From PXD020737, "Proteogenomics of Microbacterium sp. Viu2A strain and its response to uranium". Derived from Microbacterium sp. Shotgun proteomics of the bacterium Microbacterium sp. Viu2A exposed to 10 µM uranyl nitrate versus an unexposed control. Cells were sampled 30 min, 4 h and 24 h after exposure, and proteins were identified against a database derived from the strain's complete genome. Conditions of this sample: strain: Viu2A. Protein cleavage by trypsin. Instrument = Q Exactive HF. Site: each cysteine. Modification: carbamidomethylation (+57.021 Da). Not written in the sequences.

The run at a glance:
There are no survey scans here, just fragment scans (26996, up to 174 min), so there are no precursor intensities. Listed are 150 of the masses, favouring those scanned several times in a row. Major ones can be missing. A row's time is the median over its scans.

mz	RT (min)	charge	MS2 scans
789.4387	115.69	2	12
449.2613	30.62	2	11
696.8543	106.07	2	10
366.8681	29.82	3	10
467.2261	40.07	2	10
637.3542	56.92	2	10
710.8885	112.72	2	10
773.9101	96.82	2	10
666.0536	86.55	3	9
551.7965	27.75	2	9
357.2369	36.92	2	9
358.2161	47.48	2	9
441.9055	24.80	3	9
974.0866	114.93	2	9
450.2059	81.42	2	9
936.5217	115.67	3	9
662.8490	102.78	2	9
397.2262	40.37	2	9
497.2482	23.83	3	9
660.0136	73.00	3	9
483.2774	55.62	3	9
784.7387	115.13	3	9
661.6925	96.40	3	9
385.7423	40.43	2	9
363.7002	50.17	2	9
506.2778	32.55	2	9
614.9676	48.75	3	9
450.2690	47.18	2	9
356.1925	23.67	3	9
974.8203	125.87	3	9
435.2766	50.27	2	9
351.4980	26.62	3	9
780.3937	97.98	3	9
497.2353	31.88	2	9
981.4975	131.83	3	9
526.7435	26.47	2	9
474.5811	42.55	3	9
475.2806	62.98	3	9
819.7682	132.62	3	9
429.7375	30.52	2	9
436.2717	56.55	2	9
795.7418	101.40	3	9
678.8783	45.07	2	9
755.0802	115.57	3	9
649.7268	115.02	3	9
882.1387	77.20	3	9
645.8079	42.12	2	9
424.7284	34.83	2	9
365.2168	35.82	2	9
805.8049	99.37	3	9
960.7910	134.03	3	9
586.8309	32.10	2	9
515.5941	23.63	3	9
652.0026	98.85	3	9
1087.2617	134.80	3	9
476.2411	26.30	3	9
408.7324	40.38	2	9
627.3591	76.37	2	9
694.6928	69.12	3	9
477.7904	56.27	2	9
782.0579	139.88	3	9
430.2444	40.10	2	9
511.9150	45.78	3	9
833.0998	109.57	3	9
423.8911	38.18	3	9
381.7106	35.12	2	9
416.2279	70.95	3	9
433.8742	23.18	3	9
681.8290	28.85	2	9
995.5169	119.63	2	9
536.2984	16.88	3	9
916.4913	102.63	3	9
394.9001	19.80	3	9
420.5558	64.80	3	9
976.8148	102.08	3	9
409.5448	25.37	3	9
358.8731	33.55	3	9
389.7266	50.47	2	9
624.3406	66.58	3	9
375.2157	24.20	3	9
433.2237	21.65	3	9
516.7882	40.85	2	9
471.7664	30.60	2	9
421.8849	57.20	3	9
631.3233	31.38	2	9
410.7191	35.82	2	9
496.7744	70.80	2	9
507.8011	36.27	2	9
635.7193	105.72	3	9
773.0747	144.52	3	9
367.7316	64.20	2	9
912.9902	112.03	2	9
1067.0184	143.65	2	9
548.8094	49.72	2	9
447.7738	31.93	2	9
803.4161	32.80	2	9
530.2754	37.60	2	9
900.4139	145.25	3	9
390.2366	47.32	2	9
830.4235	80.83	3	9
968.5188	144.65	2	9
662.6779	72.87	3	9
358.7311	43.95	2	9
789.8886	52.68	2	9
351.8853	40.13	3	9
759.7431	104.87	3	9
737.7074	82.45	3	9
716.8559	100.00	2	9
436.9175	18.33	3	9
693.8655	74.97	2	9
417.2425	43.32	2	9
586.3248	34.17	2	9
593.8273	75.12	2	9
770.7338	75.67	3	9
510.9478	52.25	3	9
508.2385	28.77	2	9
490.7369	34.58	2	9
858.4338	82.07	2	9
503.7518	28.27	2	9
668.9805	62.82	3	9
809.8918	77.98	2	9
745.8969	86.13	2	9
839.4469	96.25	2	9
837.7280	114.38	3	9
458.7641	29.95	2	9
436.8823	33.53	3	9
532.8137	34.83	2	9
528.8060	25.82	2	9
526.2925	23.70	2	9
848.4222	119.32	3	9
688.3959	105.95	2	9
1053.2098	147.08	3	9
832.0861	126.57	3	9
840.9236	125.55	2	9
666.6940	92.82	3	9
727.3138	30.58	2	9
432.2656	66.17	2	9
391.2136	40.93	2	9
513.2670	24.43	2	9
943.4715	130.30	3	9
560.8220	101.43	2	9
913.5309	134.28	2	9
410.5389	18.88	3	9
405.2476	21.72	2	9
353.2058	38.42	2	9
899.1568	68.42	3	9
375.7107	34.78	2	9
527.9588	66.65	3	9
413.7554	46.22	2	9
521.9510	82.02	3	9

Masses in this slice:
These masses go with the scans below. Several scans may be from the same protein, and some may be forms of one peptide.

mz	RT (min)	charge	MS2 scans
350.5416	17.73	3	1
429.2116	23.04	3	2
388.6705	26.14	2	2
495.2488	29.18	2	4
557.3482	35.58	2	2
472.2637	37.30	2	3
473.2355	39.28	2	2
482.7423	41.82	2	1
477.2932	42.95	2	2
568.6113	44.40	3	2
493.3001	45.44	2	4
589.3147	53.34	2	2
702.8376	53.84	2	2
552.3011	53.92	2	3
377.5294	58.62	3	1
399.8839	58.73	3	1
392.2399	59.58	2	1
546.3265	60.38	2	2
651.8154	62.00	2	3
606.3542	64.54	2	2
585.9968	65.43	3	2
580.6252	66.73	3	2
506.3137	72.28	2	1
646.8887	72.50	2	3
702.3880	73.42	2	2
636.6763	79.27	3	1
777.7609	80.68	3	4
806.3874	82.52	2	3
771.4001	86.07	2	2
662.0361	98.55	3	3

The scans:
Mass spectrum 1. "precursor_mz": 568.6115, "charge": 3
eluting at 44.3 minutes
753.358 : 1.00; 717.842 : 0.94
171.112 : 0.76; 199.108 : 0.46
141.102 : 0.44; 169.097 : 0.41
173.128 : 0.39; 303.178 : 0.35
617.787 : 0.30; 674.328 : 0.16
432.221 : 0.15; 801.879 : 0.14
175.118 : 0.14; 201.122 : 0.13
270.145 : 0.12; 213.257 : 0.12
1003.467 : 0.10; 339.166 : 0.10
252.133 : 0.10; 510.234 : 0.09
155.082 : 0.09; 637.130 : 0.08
Proposed peptide: TPASLSSELDRDEQR (confidence 0.99)
Assignments: 753.358 [y13^2+] | 717.842 [y12^2+] | 171.112 [a2] | 199.108 [b2] | 141.102 [int PA-CO] | 169.097 [int PA] | 173.128 [int SL-CO] | 303.178 [y2] | 617.787 [y10^2+] | 674.328 [y11^2+] | 432.221 [y3] | 801.879 [y14^2+] | 175.118 [y1] | 201.122 [int SL] | 270.145 [b3] | 339.166 [b4-H2O] | 252.133 [b3-H2O]

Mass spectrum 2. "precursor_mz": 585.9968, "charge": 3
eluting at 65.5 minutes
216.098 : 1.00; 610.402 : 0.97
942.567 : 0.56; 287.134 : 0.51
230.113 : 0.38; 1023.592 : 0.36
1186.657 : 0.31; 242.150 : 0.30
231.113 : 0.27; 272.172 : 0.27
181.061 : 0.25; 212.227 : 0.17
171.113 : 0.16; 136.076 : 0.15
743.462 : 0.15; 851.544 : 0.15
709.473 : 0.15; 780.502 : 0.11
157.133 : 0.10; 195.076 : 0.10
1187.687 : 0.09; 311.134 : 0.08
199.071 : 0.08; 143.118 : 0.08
Proposed peptide: SQAVALYGDAAVPLKPR (confidence 0.99)
Assignments: 216.098 [b2] | 610.402 [y5] | 287.134 [b3] | 1023.592 [y10] | 1186.657 [y11] | 242.150 [int AVA] | 272.172 [y2] | 171.113 [int AV] | 136.076 [Imm-Y] | 851.544 [y8] | 709.473 [y6] | 780.502 [y7] | 199.071 [b2-NH3] | 143.118 [int AV-CO]

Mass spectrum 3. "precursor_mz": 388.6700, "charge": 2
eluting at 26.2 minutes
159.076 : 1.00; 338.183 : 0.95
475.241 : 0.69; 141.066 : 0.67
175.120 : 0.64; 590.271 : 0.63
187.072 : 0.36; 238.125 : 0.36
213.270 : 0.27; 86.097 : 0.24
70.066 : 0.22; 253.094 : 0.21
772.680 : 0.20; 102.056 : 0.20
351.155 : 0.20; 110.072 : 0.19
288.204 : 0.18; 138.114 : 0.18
Proposed peptide: GEGDGWR (confidence 0.70); else something else (confidence 0.30)
Assignments: 159.076 [a2] | 175.120 [y1] | 590.271 [y5] | 187.072 [b2] | 102.056 [Imm-E] | 351.155 [y6-H2O^2+]

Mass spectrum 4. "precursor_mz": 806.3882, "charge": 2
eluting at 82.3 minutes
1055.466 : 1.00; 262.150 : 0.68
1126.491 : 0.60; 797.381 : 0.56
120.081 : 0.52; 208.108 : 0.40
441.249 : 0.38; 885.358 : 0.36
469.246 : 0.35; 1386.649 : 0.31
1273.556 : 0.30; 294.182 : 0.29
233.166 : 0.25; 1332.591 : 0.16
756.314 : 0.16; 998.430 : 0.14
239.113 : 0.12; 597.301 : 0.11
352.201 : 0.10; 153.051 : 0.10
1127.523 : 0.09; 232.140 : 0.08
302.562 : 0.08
Proposed peptide: QPLFAGIEYSEDSR (confidence 0.99)
Assignments: 1055.466 [y9] | 262.150 [y2] | 1126.491 [y10] | 797.381 [prec-H2O^2+] | 120.081 [Imm-F] | 208.108 [b2-H2O] | 885.358 [y7] | 469.246 [b4-NH3] | 1386.649 [y12] | 1273.556 [y11] | 1332.591 [b12-H2O] | 756.314 [y6] | 998.430 [y8] | 597.301 [b6-NH3]

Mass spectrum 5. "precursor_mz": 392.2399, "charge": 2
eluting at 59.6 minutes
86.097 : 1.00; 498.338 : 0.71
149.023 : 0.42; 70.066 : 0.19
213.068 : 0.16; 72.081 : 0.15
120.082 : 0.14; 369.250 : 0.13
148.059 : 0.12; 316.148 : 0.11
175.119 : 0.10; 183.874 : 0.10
Proposed peptide: GDLPLIR (confidence 0.85); else something else (confidence 0.15)
Assignments: 86.097 [Imm-L/I] | 498.338 [y4] | 70.066 [Imm-P] | 175.119 [y1]

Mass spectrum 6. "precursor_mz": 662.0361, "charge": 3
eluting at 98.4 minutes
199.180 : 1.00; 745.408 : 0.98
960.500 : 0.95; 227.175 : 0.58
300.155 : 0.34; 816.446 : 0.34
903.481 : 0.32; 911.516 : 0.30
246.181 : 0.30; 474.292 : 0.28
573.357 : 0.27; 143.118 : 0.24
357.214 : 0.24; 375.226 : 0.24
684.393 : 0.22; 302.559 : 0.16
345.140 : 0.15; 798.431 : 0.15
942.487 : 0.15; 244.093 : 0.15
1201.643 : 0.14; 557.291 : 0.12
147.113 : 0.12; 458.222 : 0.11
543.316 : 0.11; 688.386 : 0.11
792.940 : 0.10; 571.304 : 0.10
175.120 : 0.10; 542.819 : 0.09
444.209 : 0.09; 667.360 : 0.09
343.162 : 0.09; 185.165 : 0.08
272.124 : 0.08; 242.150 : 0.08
Proposed peptide: LILTNEVAGLGSAGDVVEVK (confidence 0.99)
Assignments: 199.180 [a2] | 745.408 [y7] | 960.500 [y10] | 227.175 [b2] | 300.155 [int EVA] | 816.446 [y8] | 903.481 [y9] | 911.516 [b9] | 246.181 [y2] | 474.292 [y4] | 573.357 [y5] | 357.214 [y3-H2O] | 375.226 [y3] | 684.393 [b6] | 345.140 [int TNE] | 798.431 [y8-H2O] | 942.487 [y10-H2O] | 244.093 [int NE] | 1201.643 [y13] | 557.291 [y12-NH3^2+] | 147.113 [y1] | 458.222 [int LTNE] | 688.386 [y6] | 444.209 [int TNEV] | 667.360 [b6-NH3] | 343.162 [int NEV] | 272.124 [int GDV] | 242.150 [int AGL]

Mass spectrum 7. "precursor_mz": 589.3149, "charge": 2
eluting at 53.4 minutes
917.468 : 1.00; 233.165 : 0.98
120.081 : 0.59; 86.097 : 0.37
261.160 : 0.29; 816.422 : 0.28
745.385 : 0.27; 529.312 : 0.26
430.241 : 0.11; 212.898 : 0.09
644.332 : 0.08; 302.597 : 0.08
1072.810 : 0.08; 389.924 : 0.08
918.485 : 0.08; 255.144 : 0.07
Proposed peptide: FITATDVSAPR (confidence 0.99)
Assignments: 917.468 [y9] | 233.165 [a2] | 120.081 [Imm-F] | 86.097 [Imm-L/I] | 261.160 [b2] | 816.422 [y8] | 745.385 [y7] | 529.312 [y5] | 430.241 [y4] | 644.332 [y6] | 255.144 [y2-NH3]

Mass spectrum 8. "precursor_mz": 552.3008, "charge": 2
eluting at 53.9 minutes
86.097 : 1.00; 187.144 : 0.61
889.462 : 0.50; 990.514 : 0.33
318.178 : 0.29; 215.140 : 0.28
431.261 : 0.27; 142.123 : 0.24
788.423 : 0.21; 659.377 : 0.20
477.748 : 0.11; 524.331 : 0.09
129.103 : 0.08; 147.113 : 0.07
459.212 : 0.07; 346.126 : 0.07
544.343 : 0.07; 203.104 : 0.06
Proposed peptide: ITTEDIIGNK (confidence 0.99)
Assignments: 86.097 [Imm-L/I] | 187.144 [a2] | 889.462 [y8] | 990.514 [y9] | 318.178 [y3] | 215.140 [b2] | 431.261 [y4] | 788.423 [y7] | 659.377 [y6] | 129.103 [y1-H2O] | 147.113 [y1] | 459.212 [int TEDI] | 346.126 [int TED] | 544.343 [y5] | 203.104 [int TT]

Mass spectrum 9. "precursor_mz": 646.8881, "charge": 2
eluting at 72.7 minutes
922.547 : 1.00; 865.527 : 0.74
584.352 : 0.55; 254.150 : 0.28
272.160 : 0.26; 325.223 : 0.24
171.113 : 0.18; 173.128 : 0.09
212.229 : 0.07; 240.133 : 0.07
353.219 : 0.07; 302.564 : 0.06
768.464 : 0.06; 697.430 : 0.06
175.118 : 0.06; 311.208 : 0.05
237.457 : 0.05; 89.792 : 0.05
Proposed peptide: IGTVGPALPGVGVR (confidence 0.99)
Assignments: 922.547 [y10] | 865.527 [y9] | 584.352 [y6] | 254.150 [b3-H2O] | 272.160 [b3] | 171.113 [b2] | 353.219 [b4-H2O] | 768.464 [y8] | 697.430 [y7] | 175.118 [y1]

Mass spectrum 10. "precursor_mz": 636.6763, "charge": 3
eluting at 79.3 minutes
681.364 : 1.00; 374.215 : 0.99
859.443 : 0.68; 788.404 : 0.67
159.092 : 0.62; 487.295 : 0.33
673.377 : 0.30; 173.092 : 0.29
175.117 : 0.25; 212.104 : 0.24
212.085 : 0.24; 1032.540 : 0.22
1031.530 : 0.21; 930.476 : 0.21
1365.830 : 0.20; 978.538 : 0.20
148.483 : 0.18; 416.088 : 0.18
Proposed peptide: RPAVEAGPVTAADWIGAAR (confidence 0.99)
Assignments: 681.364 [b7] | 374.215 [y4] | 859.443 [y8] | 788.404 [y7] | 159.092 [Imm-W] | 487.295 [y5] | 673.377 [y6] | 173.092 [int TA] | 175.117 [y1] | 1032.540 [b11-NH3] | 1031.530 [y10] | 930.476 [y9] | 978.538 [b10]

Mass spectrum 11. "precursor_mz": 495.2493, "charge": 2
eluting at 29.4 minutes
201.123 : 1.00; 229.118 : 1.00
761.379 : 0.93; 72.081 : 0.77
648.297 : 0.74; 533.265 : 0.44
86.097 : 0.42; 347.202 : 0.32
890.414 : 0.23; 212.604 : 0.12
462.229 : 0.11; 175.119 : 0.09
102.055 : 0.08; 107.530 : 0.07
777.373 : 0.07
Proposed peptide: VEIDADTAR (confidence 0.99)
Assignments: 201.123 [a2] | 229.118 [b2] | 761.379 [y7] | 72.081 [Imm-V] | 648.297 [y6] | 533.265 [y5] | 86.097 [Imm-L/I] | 347.202 [y3] | 890.414 [y8] | 462.229 [y4] | 175.119 [y1] | 102.055 [Imm-E]

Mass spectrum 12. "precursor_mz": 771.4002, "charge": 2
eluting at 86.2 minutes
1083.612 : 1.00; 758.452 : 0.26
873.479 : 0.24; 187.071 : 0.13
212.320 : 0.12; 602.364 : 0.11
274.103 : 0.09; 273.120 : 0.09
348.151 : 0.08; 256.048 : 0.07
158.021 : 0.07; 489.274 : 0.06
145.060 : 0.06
Proposed peptide: DASGQPIDGVIGSIGR (confidence 0.90)
Assignments: 1083.612 [y11] | 758.452 [y8] | 873.479 [y9] | 187.071 [b2] | 602.364 [y6] | 274.103 [b3] | 273.120 [int SGQ] | 489.274 [y5] | 145.060 [int SG]

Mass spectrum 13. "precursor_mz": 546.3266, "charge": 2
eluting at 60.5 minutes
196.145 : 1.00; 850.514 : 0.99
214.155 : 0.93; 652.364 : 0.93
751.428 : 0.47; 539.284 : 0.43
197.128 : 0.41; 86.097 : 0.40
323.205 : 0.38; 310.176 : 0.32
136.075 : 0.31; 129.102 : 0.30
Proposed peptide: QLVVLTQYK (confidence 0.50); else QIVVLTQYK (confidence 0.50)
Assignments, assuming the first: 850.514 [y7] | 214.155 [a2] | 652.364 [y5] | 751.428 [y6] | 539.284 [y4] | 86.097 [Imm-L/I] | 323.205 [b3-H2O] | 310.176 [y2] | 136.075 [Imm-Y] | 129.102 [y1-H2O]

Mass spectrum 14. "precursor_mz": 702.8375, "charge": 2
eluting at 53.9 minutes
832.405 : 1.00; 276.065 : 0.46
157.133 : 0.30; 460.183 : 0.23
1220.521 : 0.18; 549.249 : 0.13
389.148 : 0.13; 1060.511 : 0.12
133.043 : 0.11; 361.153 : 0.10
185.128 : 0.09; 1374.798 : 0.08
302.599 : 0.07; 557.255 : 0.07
Proposed peptide: AICDIPSVSGEEK (confidence 0.90)
Assignments: 832.405 [y8] | 276.065 [int CD] | 157.133 [a2] | 460.183 [b4] | 549.249 [y5] | 389.148 [int ICD] | 1060.511 [y10] | 133.043 [Imm-C(cam)] | 185.128 [b2] | 557.255 [int PSVSGE]

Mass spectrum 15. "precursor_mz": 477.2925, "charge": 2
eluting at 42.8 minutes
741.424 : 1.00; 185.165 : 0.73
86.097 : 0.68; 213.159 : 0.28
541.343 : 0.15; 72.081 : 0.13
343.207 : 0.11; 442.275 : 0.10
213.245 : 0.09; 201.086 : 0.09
Proposed peptide: VIAEVVPAR (confidence 0.99)
Assignments: 741.424 [y7] | 185.165 [a2] | 86.097 [Imm-L/I] | 213.159 [b2] | 541.343 [y5] | 72.081 [Imm-V] | 343.207 [y3] | 442.275 [y4] | 201.086 [int AE]

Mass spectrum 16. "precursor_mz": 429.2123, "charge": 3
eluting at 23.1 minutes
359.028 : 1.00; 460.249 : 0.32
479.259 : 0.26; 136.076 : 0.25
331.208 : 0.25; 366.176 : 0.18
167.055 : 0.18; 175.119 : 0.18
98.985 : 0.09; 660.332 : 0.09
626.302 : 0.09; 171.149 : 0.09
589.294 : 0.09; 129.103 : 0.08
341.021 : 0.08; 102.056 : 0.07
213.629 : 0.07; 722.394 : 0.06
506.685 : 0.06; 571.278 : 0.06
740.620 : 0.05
Proposed peptide: VHEIM[Oxidation]AEEGVR (confidence 0.99)
Assignments: 460.249 [y4] | 479.259 [b4] | 331.208 [y3] | 366.176 [b3] | 175.119 [y1] | 660.332 [y6] | 626.302 [b5] | 589.294 [y5] | 102.056 [Imm-E] | 571.278 [y5-H2O]

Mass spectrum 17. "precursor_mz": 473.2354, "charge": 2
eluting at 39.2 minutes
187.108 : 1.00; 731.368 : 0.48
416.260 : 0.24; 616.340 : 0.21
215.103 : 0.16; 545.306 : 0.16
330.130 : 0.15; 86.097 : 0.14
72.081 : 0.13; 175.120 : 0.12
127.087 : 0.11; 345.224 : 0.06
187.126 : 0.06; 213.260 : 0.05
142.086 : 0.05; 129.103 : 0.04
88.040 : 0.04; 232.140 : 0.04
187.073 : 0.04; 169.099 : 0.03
Proposed peptide: DVDAEALGR (confidence 0.99)
Assignments: 187.108 [a2] | 731.368 [y7] | 416.260 [y4] | 616.340 [y6] | 215.103 [b2] | 545.306 [y5] | 330.130 [b3] | 86.097 [Imm-L/I] | 72.081 [Imm-V] | 175.120 [y1] | 345.224 [y3] | 88.040 [a1] | 232.140 [y2] | 187.073 [int DA]

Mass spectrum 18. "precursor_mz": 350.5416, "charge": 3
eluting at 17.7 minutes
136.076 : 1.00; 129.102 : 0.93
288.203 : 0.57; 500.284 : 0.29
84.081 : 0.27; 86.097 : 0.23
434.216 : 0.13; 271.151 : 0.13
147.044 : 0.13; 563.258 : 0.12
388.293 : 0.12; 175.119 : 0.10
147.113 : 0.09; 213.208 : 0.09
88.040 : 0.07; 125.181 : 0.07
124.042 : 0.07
Proposed peptide: NRYEVLKK (confidence 0.99)
Assignments: 136.076 [Imm-Y] | 129.102 [y1-H2O] | 84.081 [Imm-K-NH3] | 86.097 [Imm-L/I] | 434.216 [b3] | 271.151 [b2] | 563.258 [b4] | 388.293 [y3] | 147.113 [y1]

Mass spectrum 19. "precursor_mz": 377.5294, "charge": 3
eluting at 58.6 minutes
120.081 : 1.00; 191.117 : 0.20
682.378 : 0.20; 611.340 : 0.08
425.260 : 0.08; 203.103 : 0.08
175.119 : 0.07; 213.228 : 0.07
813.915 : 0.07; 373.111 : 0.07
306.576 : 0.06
Proposed peptide: FATEAWLHR (confidence 0.99)
Assignments: 120.081 [Imm-F] | 191.117 [a2] | 682.378 [y5] | 611.340 [y4] | 425.260 [y3] | 175.119 [y1]

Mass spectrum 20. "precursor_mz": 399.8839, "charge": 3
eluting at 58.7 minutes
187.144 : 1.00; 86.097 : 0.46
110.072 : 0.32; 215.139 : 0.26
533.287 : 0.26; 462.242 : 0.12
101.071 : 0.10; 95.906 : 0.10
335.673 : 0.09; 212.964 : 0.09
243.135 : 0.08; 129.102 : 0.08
Proposed peptide: TLELAHAWTR (confidence 0.90)
Assignments: 187.144 [a2] | 86.097 [Imm-L/I] | 110.072 [Imm-H] | 215.139 [b2] | 533.287 [y4] | 462.242 [y3] | 335.673 [y5^2+] | 243.135 [int LE]

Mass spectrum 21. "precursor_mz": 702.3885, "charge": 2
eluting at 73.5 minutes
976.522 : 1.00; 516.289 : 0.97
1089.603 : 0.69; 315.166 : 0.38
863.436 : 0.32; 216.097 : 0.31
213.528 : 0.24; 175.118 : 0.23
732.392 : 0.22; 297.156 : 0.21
Proposed peptide: NTVIIMTTNLGAR (confidence 0.99)
Assignments: 976.522 [y9] | 1089.603 [y10] | 315.166 [b3] | 863.436 [y8] | 216.097 [b2] | 175.118 [y1] | 732.392 [y7] | 297.156 [b3-H2O]

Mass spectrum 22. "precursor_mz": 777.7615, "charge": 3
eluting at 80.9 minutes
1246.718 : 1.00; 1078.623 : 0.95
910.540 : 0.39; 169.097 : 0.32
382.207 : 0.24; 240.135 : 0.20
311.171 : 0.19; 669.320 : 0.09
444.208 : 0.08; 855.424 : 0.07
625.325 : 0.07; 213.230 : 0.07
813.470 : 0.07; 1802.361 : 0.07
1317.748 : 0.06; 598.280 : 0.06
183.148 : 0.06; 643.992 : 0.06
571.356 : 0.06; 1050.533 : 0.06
Proposed peptide: no peptide assigned

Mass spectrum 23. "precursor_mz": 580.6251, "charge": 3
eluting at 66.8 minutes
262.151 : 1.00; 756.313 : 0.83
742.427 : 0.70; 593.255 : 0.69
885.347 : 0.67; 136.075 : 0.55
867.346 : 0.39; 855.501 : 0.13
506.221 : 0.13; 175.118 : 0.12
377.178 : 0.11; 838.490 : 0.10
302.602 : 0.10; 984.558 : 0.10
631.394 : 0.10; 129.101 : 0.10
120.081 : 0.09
Relative to scan 4, this peptide measures about 128.09 Da heavier. Recurring here: scan 4's y2, y6 and y7.
Proposed peptide: KQPLFAGIEYSEDSR (confidence 0.99)
Assignments: 262.151 [y2] | 756.313 [y6] | 742.427 [b7] | 593.255 [y5] | 885.347 [y7] | 136.075 [Imm-Y] | 867.346 [y7-H2O] | 855.501 [b8] | 506.221 [y4] | 175.118 [y1] | 377.178 [y3] | 838.490 [b8-NH3] | 984.558 [b9] | 120.081 [b2-H2O^2+]

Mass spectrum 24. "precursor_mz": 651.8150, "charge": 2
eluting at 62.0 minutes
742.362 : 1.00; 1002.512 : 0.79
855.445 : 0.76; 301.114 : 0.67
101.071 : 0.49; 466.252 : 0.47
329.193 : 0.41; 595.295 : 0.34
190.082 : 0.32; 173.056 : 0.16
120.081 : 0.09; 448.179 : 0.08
Proposed peptide: DGQFLFEHGPR (confidence 0.99)
Assignments: 742.362 [y6] | 1002.512 [y8] | 855.445 [y7] | 301.114 [b3] | 101.071 [Imm-Q] | 466.252 [y4] | 329.193 [y3] | 595.295 [y5] | 173.056 [b2] | 120.081 [Imm-F] | 448.179 [b4]

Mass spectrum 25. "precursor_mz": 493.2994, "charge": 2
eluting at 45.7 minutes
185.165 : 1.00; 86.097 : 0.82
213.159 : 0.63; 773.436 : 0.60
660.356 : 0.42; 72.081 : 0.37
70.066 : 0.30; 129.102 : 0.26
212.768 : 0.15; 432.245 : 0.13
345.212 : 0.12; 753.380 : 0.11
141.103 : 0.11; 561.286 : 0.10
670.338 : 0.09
Proposed peptide: LVIVESPTK (confidence 0.99)
Assignments: 185.165 [a2] | 86.097 [Imm-L/I] | 213.159 [b2] | 773.436 [y7] | 660.356 [y6] | 72.081 [Imm-V] | 70.066 [Imm-P] | 129.102 [y1-H2O] | 432.245 [y4] | 345.212 [y3] | 561.286 [y5]

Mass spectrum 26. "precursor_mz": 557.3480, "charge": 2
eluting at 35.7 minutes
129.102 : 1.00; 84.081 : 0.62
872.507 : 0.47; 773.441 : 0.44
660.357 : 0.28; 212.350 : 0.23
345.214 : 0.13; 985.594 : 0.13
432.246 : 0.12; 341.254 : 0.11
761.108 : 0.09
Relative to scan 25, the neutral mass is about 128.10 Da heavier. Shared peaks include that scan's y3, y4, y6 and y7. Moved by the same mass: that scan's b2 to 341.254 (b3 here).
Proposed peptide: KLVIVESPTK (confidence 0.99)
Assignments: 129.102 [y1-H2O] | 84.081 [Imm-K-NH3] | 872.507 [y8] | 773.441 [y7] | 660.357 [y6] | 345.214 [y3] | 985.594 [y9] | 432.246 [y4] | 341.254 [b3]

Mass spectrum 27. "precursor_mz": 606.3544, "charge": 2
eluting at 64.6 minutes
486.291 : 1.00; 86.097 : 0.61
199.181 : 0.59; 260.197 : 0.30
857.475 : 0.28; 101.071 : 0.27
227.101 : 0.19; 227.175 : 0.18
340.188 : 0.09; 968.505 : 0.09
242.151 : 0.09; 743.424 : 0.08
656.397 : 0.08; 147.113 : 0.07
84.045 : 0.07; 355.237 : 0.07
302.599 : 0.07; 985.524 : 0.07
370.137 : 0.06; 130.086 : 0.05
Proposed peptide: LLQNSGIPEIK (confidence 0.99)
Assignments: 486.291 [y4] | 86.097 [Imm-L/I] | 199.181 [a2] | 260.197 [y2] | 857.475 [y8] | 101.071 [Imm-Q] | 227.101 [int PE] | 227.175 [b2] | 340.188 [int IPE] | 968.505 [y9-NH3] | 242.151 [int LQ] | 743.424 [y7] | 656.397 [y6] | 147.113 [y1] | 84.045 [Imm-E-H2O] | 355.237 [b3] | 985.524 [y9] | 130.086 [y1-NH3]

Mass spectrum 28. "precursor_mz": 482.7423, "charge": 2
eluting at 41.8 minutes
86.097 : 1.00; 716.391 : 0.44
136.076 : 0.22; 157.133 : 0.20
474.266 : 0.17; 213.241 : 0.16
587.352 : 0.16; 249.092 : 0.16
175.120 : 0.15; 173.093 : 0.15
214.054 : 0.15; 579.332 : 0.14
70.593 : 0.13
Proposed peptide: M[Oxidation]TVELAER (confidence 0.90)
Assignments: 86.097 [Imm-L/I] | 716.391 [y6] | 249.092 [b2] | 175.120 [y1]

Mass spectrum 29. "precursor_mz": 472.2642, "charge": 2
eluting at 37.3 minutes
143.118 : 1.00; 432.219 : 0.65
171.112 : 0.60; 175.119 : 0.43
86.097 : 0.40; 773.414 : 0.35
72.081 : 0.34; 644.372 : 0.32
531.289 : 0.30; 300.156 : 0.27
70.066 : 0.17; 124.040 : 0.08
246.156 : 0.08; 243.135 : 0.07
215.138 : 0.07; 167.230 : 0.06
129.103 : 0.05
Proposed peptide: AVELVGAER (confidence 0.99)
Assignments: 143.118 [a2] | 432.219 [y4] | 171.112 [b2] | 175.119 [y1] | 86.097 [Imm-L/I] | 773.414 [y7] | 72.081 [Imm-V] | 644.372 [y6] | 531.289 [y5] | 300.156 [b3] | 243.135 [int EL] | 215.138 [int EL-CO]

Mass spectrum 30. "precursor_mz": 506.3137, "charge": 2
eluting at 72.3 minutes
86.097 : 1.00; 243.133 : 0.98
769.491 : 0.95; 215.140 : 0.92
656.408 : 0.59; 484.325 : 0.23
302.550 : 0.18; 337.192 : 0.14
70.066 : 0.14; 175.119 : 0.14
Proposed peptide: LELATPVLR (confidence 0.99)
Assignments: 86.097 [Imm-L/I] | 243.133 [b2] | 769.491 [y7] | 215.140 [a2] | 656.408 [y6] | 484.325 [y4] | 70.066 [Imm-P] | 175.119 [y1]

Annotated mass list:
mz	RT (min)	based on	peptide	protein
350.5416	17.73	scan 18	NRYEVLKK	mqo
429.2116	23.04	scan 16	VHEIM[Oxidation]AEEGVR	pyk
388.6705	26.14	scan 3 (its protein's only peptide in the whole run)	GEGDGWR (uncertain)	Thioesterase TesA-like domain-containing protein (A0A4Y3QRM7), if the peptide is right (rests on one peptide)
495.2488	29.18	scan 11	VEIDADTAR	Probable transcriptional regulatory protein F6W70_08635 (A0A4Y4BB00)
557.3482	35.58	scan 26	KLVIVESPTK	DNA topoisomerase 1 (A0A4Y4B4J7)
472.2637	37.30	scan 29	AVELVGAER	purC
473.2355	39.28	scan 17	DVDAEALGR	GNAT family N-acetyltransferase (A0AAD3ZYN5)
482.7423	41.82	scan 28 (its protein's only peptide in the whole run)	M[Oxidation]TVELAER	Iron-sulfur cluster carrier protein (A0A147FA07) (rests on one peptide)
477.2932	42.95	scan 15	VIAEVVPAR	L-threonine 3-dehydrogenase (A0AAD3X5K5)
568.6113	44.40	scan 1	TPASLSSELDRDEQR	DNA topoisomerase 1 (A0A4Y4B4J7)
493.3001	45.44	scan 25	LVIVESPTK	DNA topoisomerase 1 (A0A4Y4B4J7)
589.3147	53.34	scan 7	FITATDVSAPR	L-threonine 3-dehydrogenase (A0AAD3X5K5)
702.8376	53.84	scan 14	AICDIPSVSGEEK	dapE
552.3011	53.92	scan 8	ITTEDIIGNK	pyk
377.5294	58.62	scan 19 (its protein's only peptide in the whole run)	FATEAWLHR	Biotin/lipoate A/B protein ligase family protein (A0AAJ5VAB9) (rests on one peptide)
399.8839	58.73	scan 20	TLELAHAWTR	Polyprenyl synthetase family protein (A0AAD3X3J1)
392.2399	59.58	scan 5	GDLPLIR	Acyl-CoA synthetase (A0A4Y4B3M0)
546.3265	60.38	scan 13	QLVVLTQYK (I or L uncertain)	glgC
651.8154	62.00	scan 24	DGQFLFEHGPR	ATP-dependent Clp protease ATP-binding protein (A0A4Y4BBA9)
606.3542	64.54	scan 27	LLQNSGIPEIK	mqo
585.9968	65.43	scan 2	SQAVALYGDAAVPLKPR	DNA topoisomerase 1 (A0A4Y4B4J7)
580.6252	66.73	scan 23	KQPLFAGIEYSEDSR	mqo
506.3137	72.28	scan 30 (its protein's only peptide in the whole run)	LELATPVLR	Putative dipeptidase PepE (A0A4Y4B5R5) (rests on one peptide)
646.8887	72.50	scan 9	IGTVGPALPGVGVR	Acyl-CoA synthetase (A0A4Y4B3M0)
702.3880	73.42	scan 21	NTVIIMTTNLGAR	ATP-dependent Clp protease ATP-binding protein (A0A4Y4BBA9)
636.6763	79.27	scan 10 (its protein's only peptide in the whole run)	RPAVEAGPVTAADWIGAAR	menA (rests on one peptide)
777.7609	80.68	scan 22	unlabelled	-
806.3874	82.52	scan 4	QPLFAGIEYSEDSR	mqo
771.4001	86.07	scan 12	DASGQPIDGVIGSIGR	DNA topoisomerase (ATP-hydrolyzing) (A0AAD3ZZX7)
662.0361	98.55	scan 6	LILTNEVAGLGSAGDVVEVK	rplI

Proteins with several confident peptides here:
- Scans 1, 2, 25 and 26: 4 peptides of DNA topoisomerase 1 (topA_1, A0A4Y4B4J7, Microbacterium maritypicum). These scans cover residues 6-15, 337-353 and 378-392 of its 953 residues.
- Scans 4, 18, 23 and 27: 4 peptides of Probable malate:quinone oxidoreductase (mqo, A0A4Y4B1B1, Microbacterium maritypicum). These scans cover residues 128-149 and 247-257 of its 490 residues.
- Scans 5 and 9: 2 peptides of Acyl-CoA synthetase (F6W70_10425, A0A4Y4B3M0, Microbacterium maritypicum). These scans cover residues 137-143 and 393-406 of its 610 residues.
- Scans 7 and 15: 2 peptides of L-threonine 3-dehydrogenase (F6W70_09925, A0AAD3X5K5, Microbacterium maritypicum). These scans cover residues 190-200 and 315-323 of its 347 residues.
- Scans 8 and 16: 2 peptides of Pyruvate kinase (pyk, A0AAD4A091, Microbacterium maritypicum). These scans cover residues 92-101 and 201-211 of its 482 residues.
- Scans 21 and 24: 2 peptides of ATP-dependent Clp protease ATP-binding protein (F6W70_02015, A0A4Y4BBA9, Microbacterium maritypicum). These scans cover residues 659-671 and 806-816 of its 844 residues.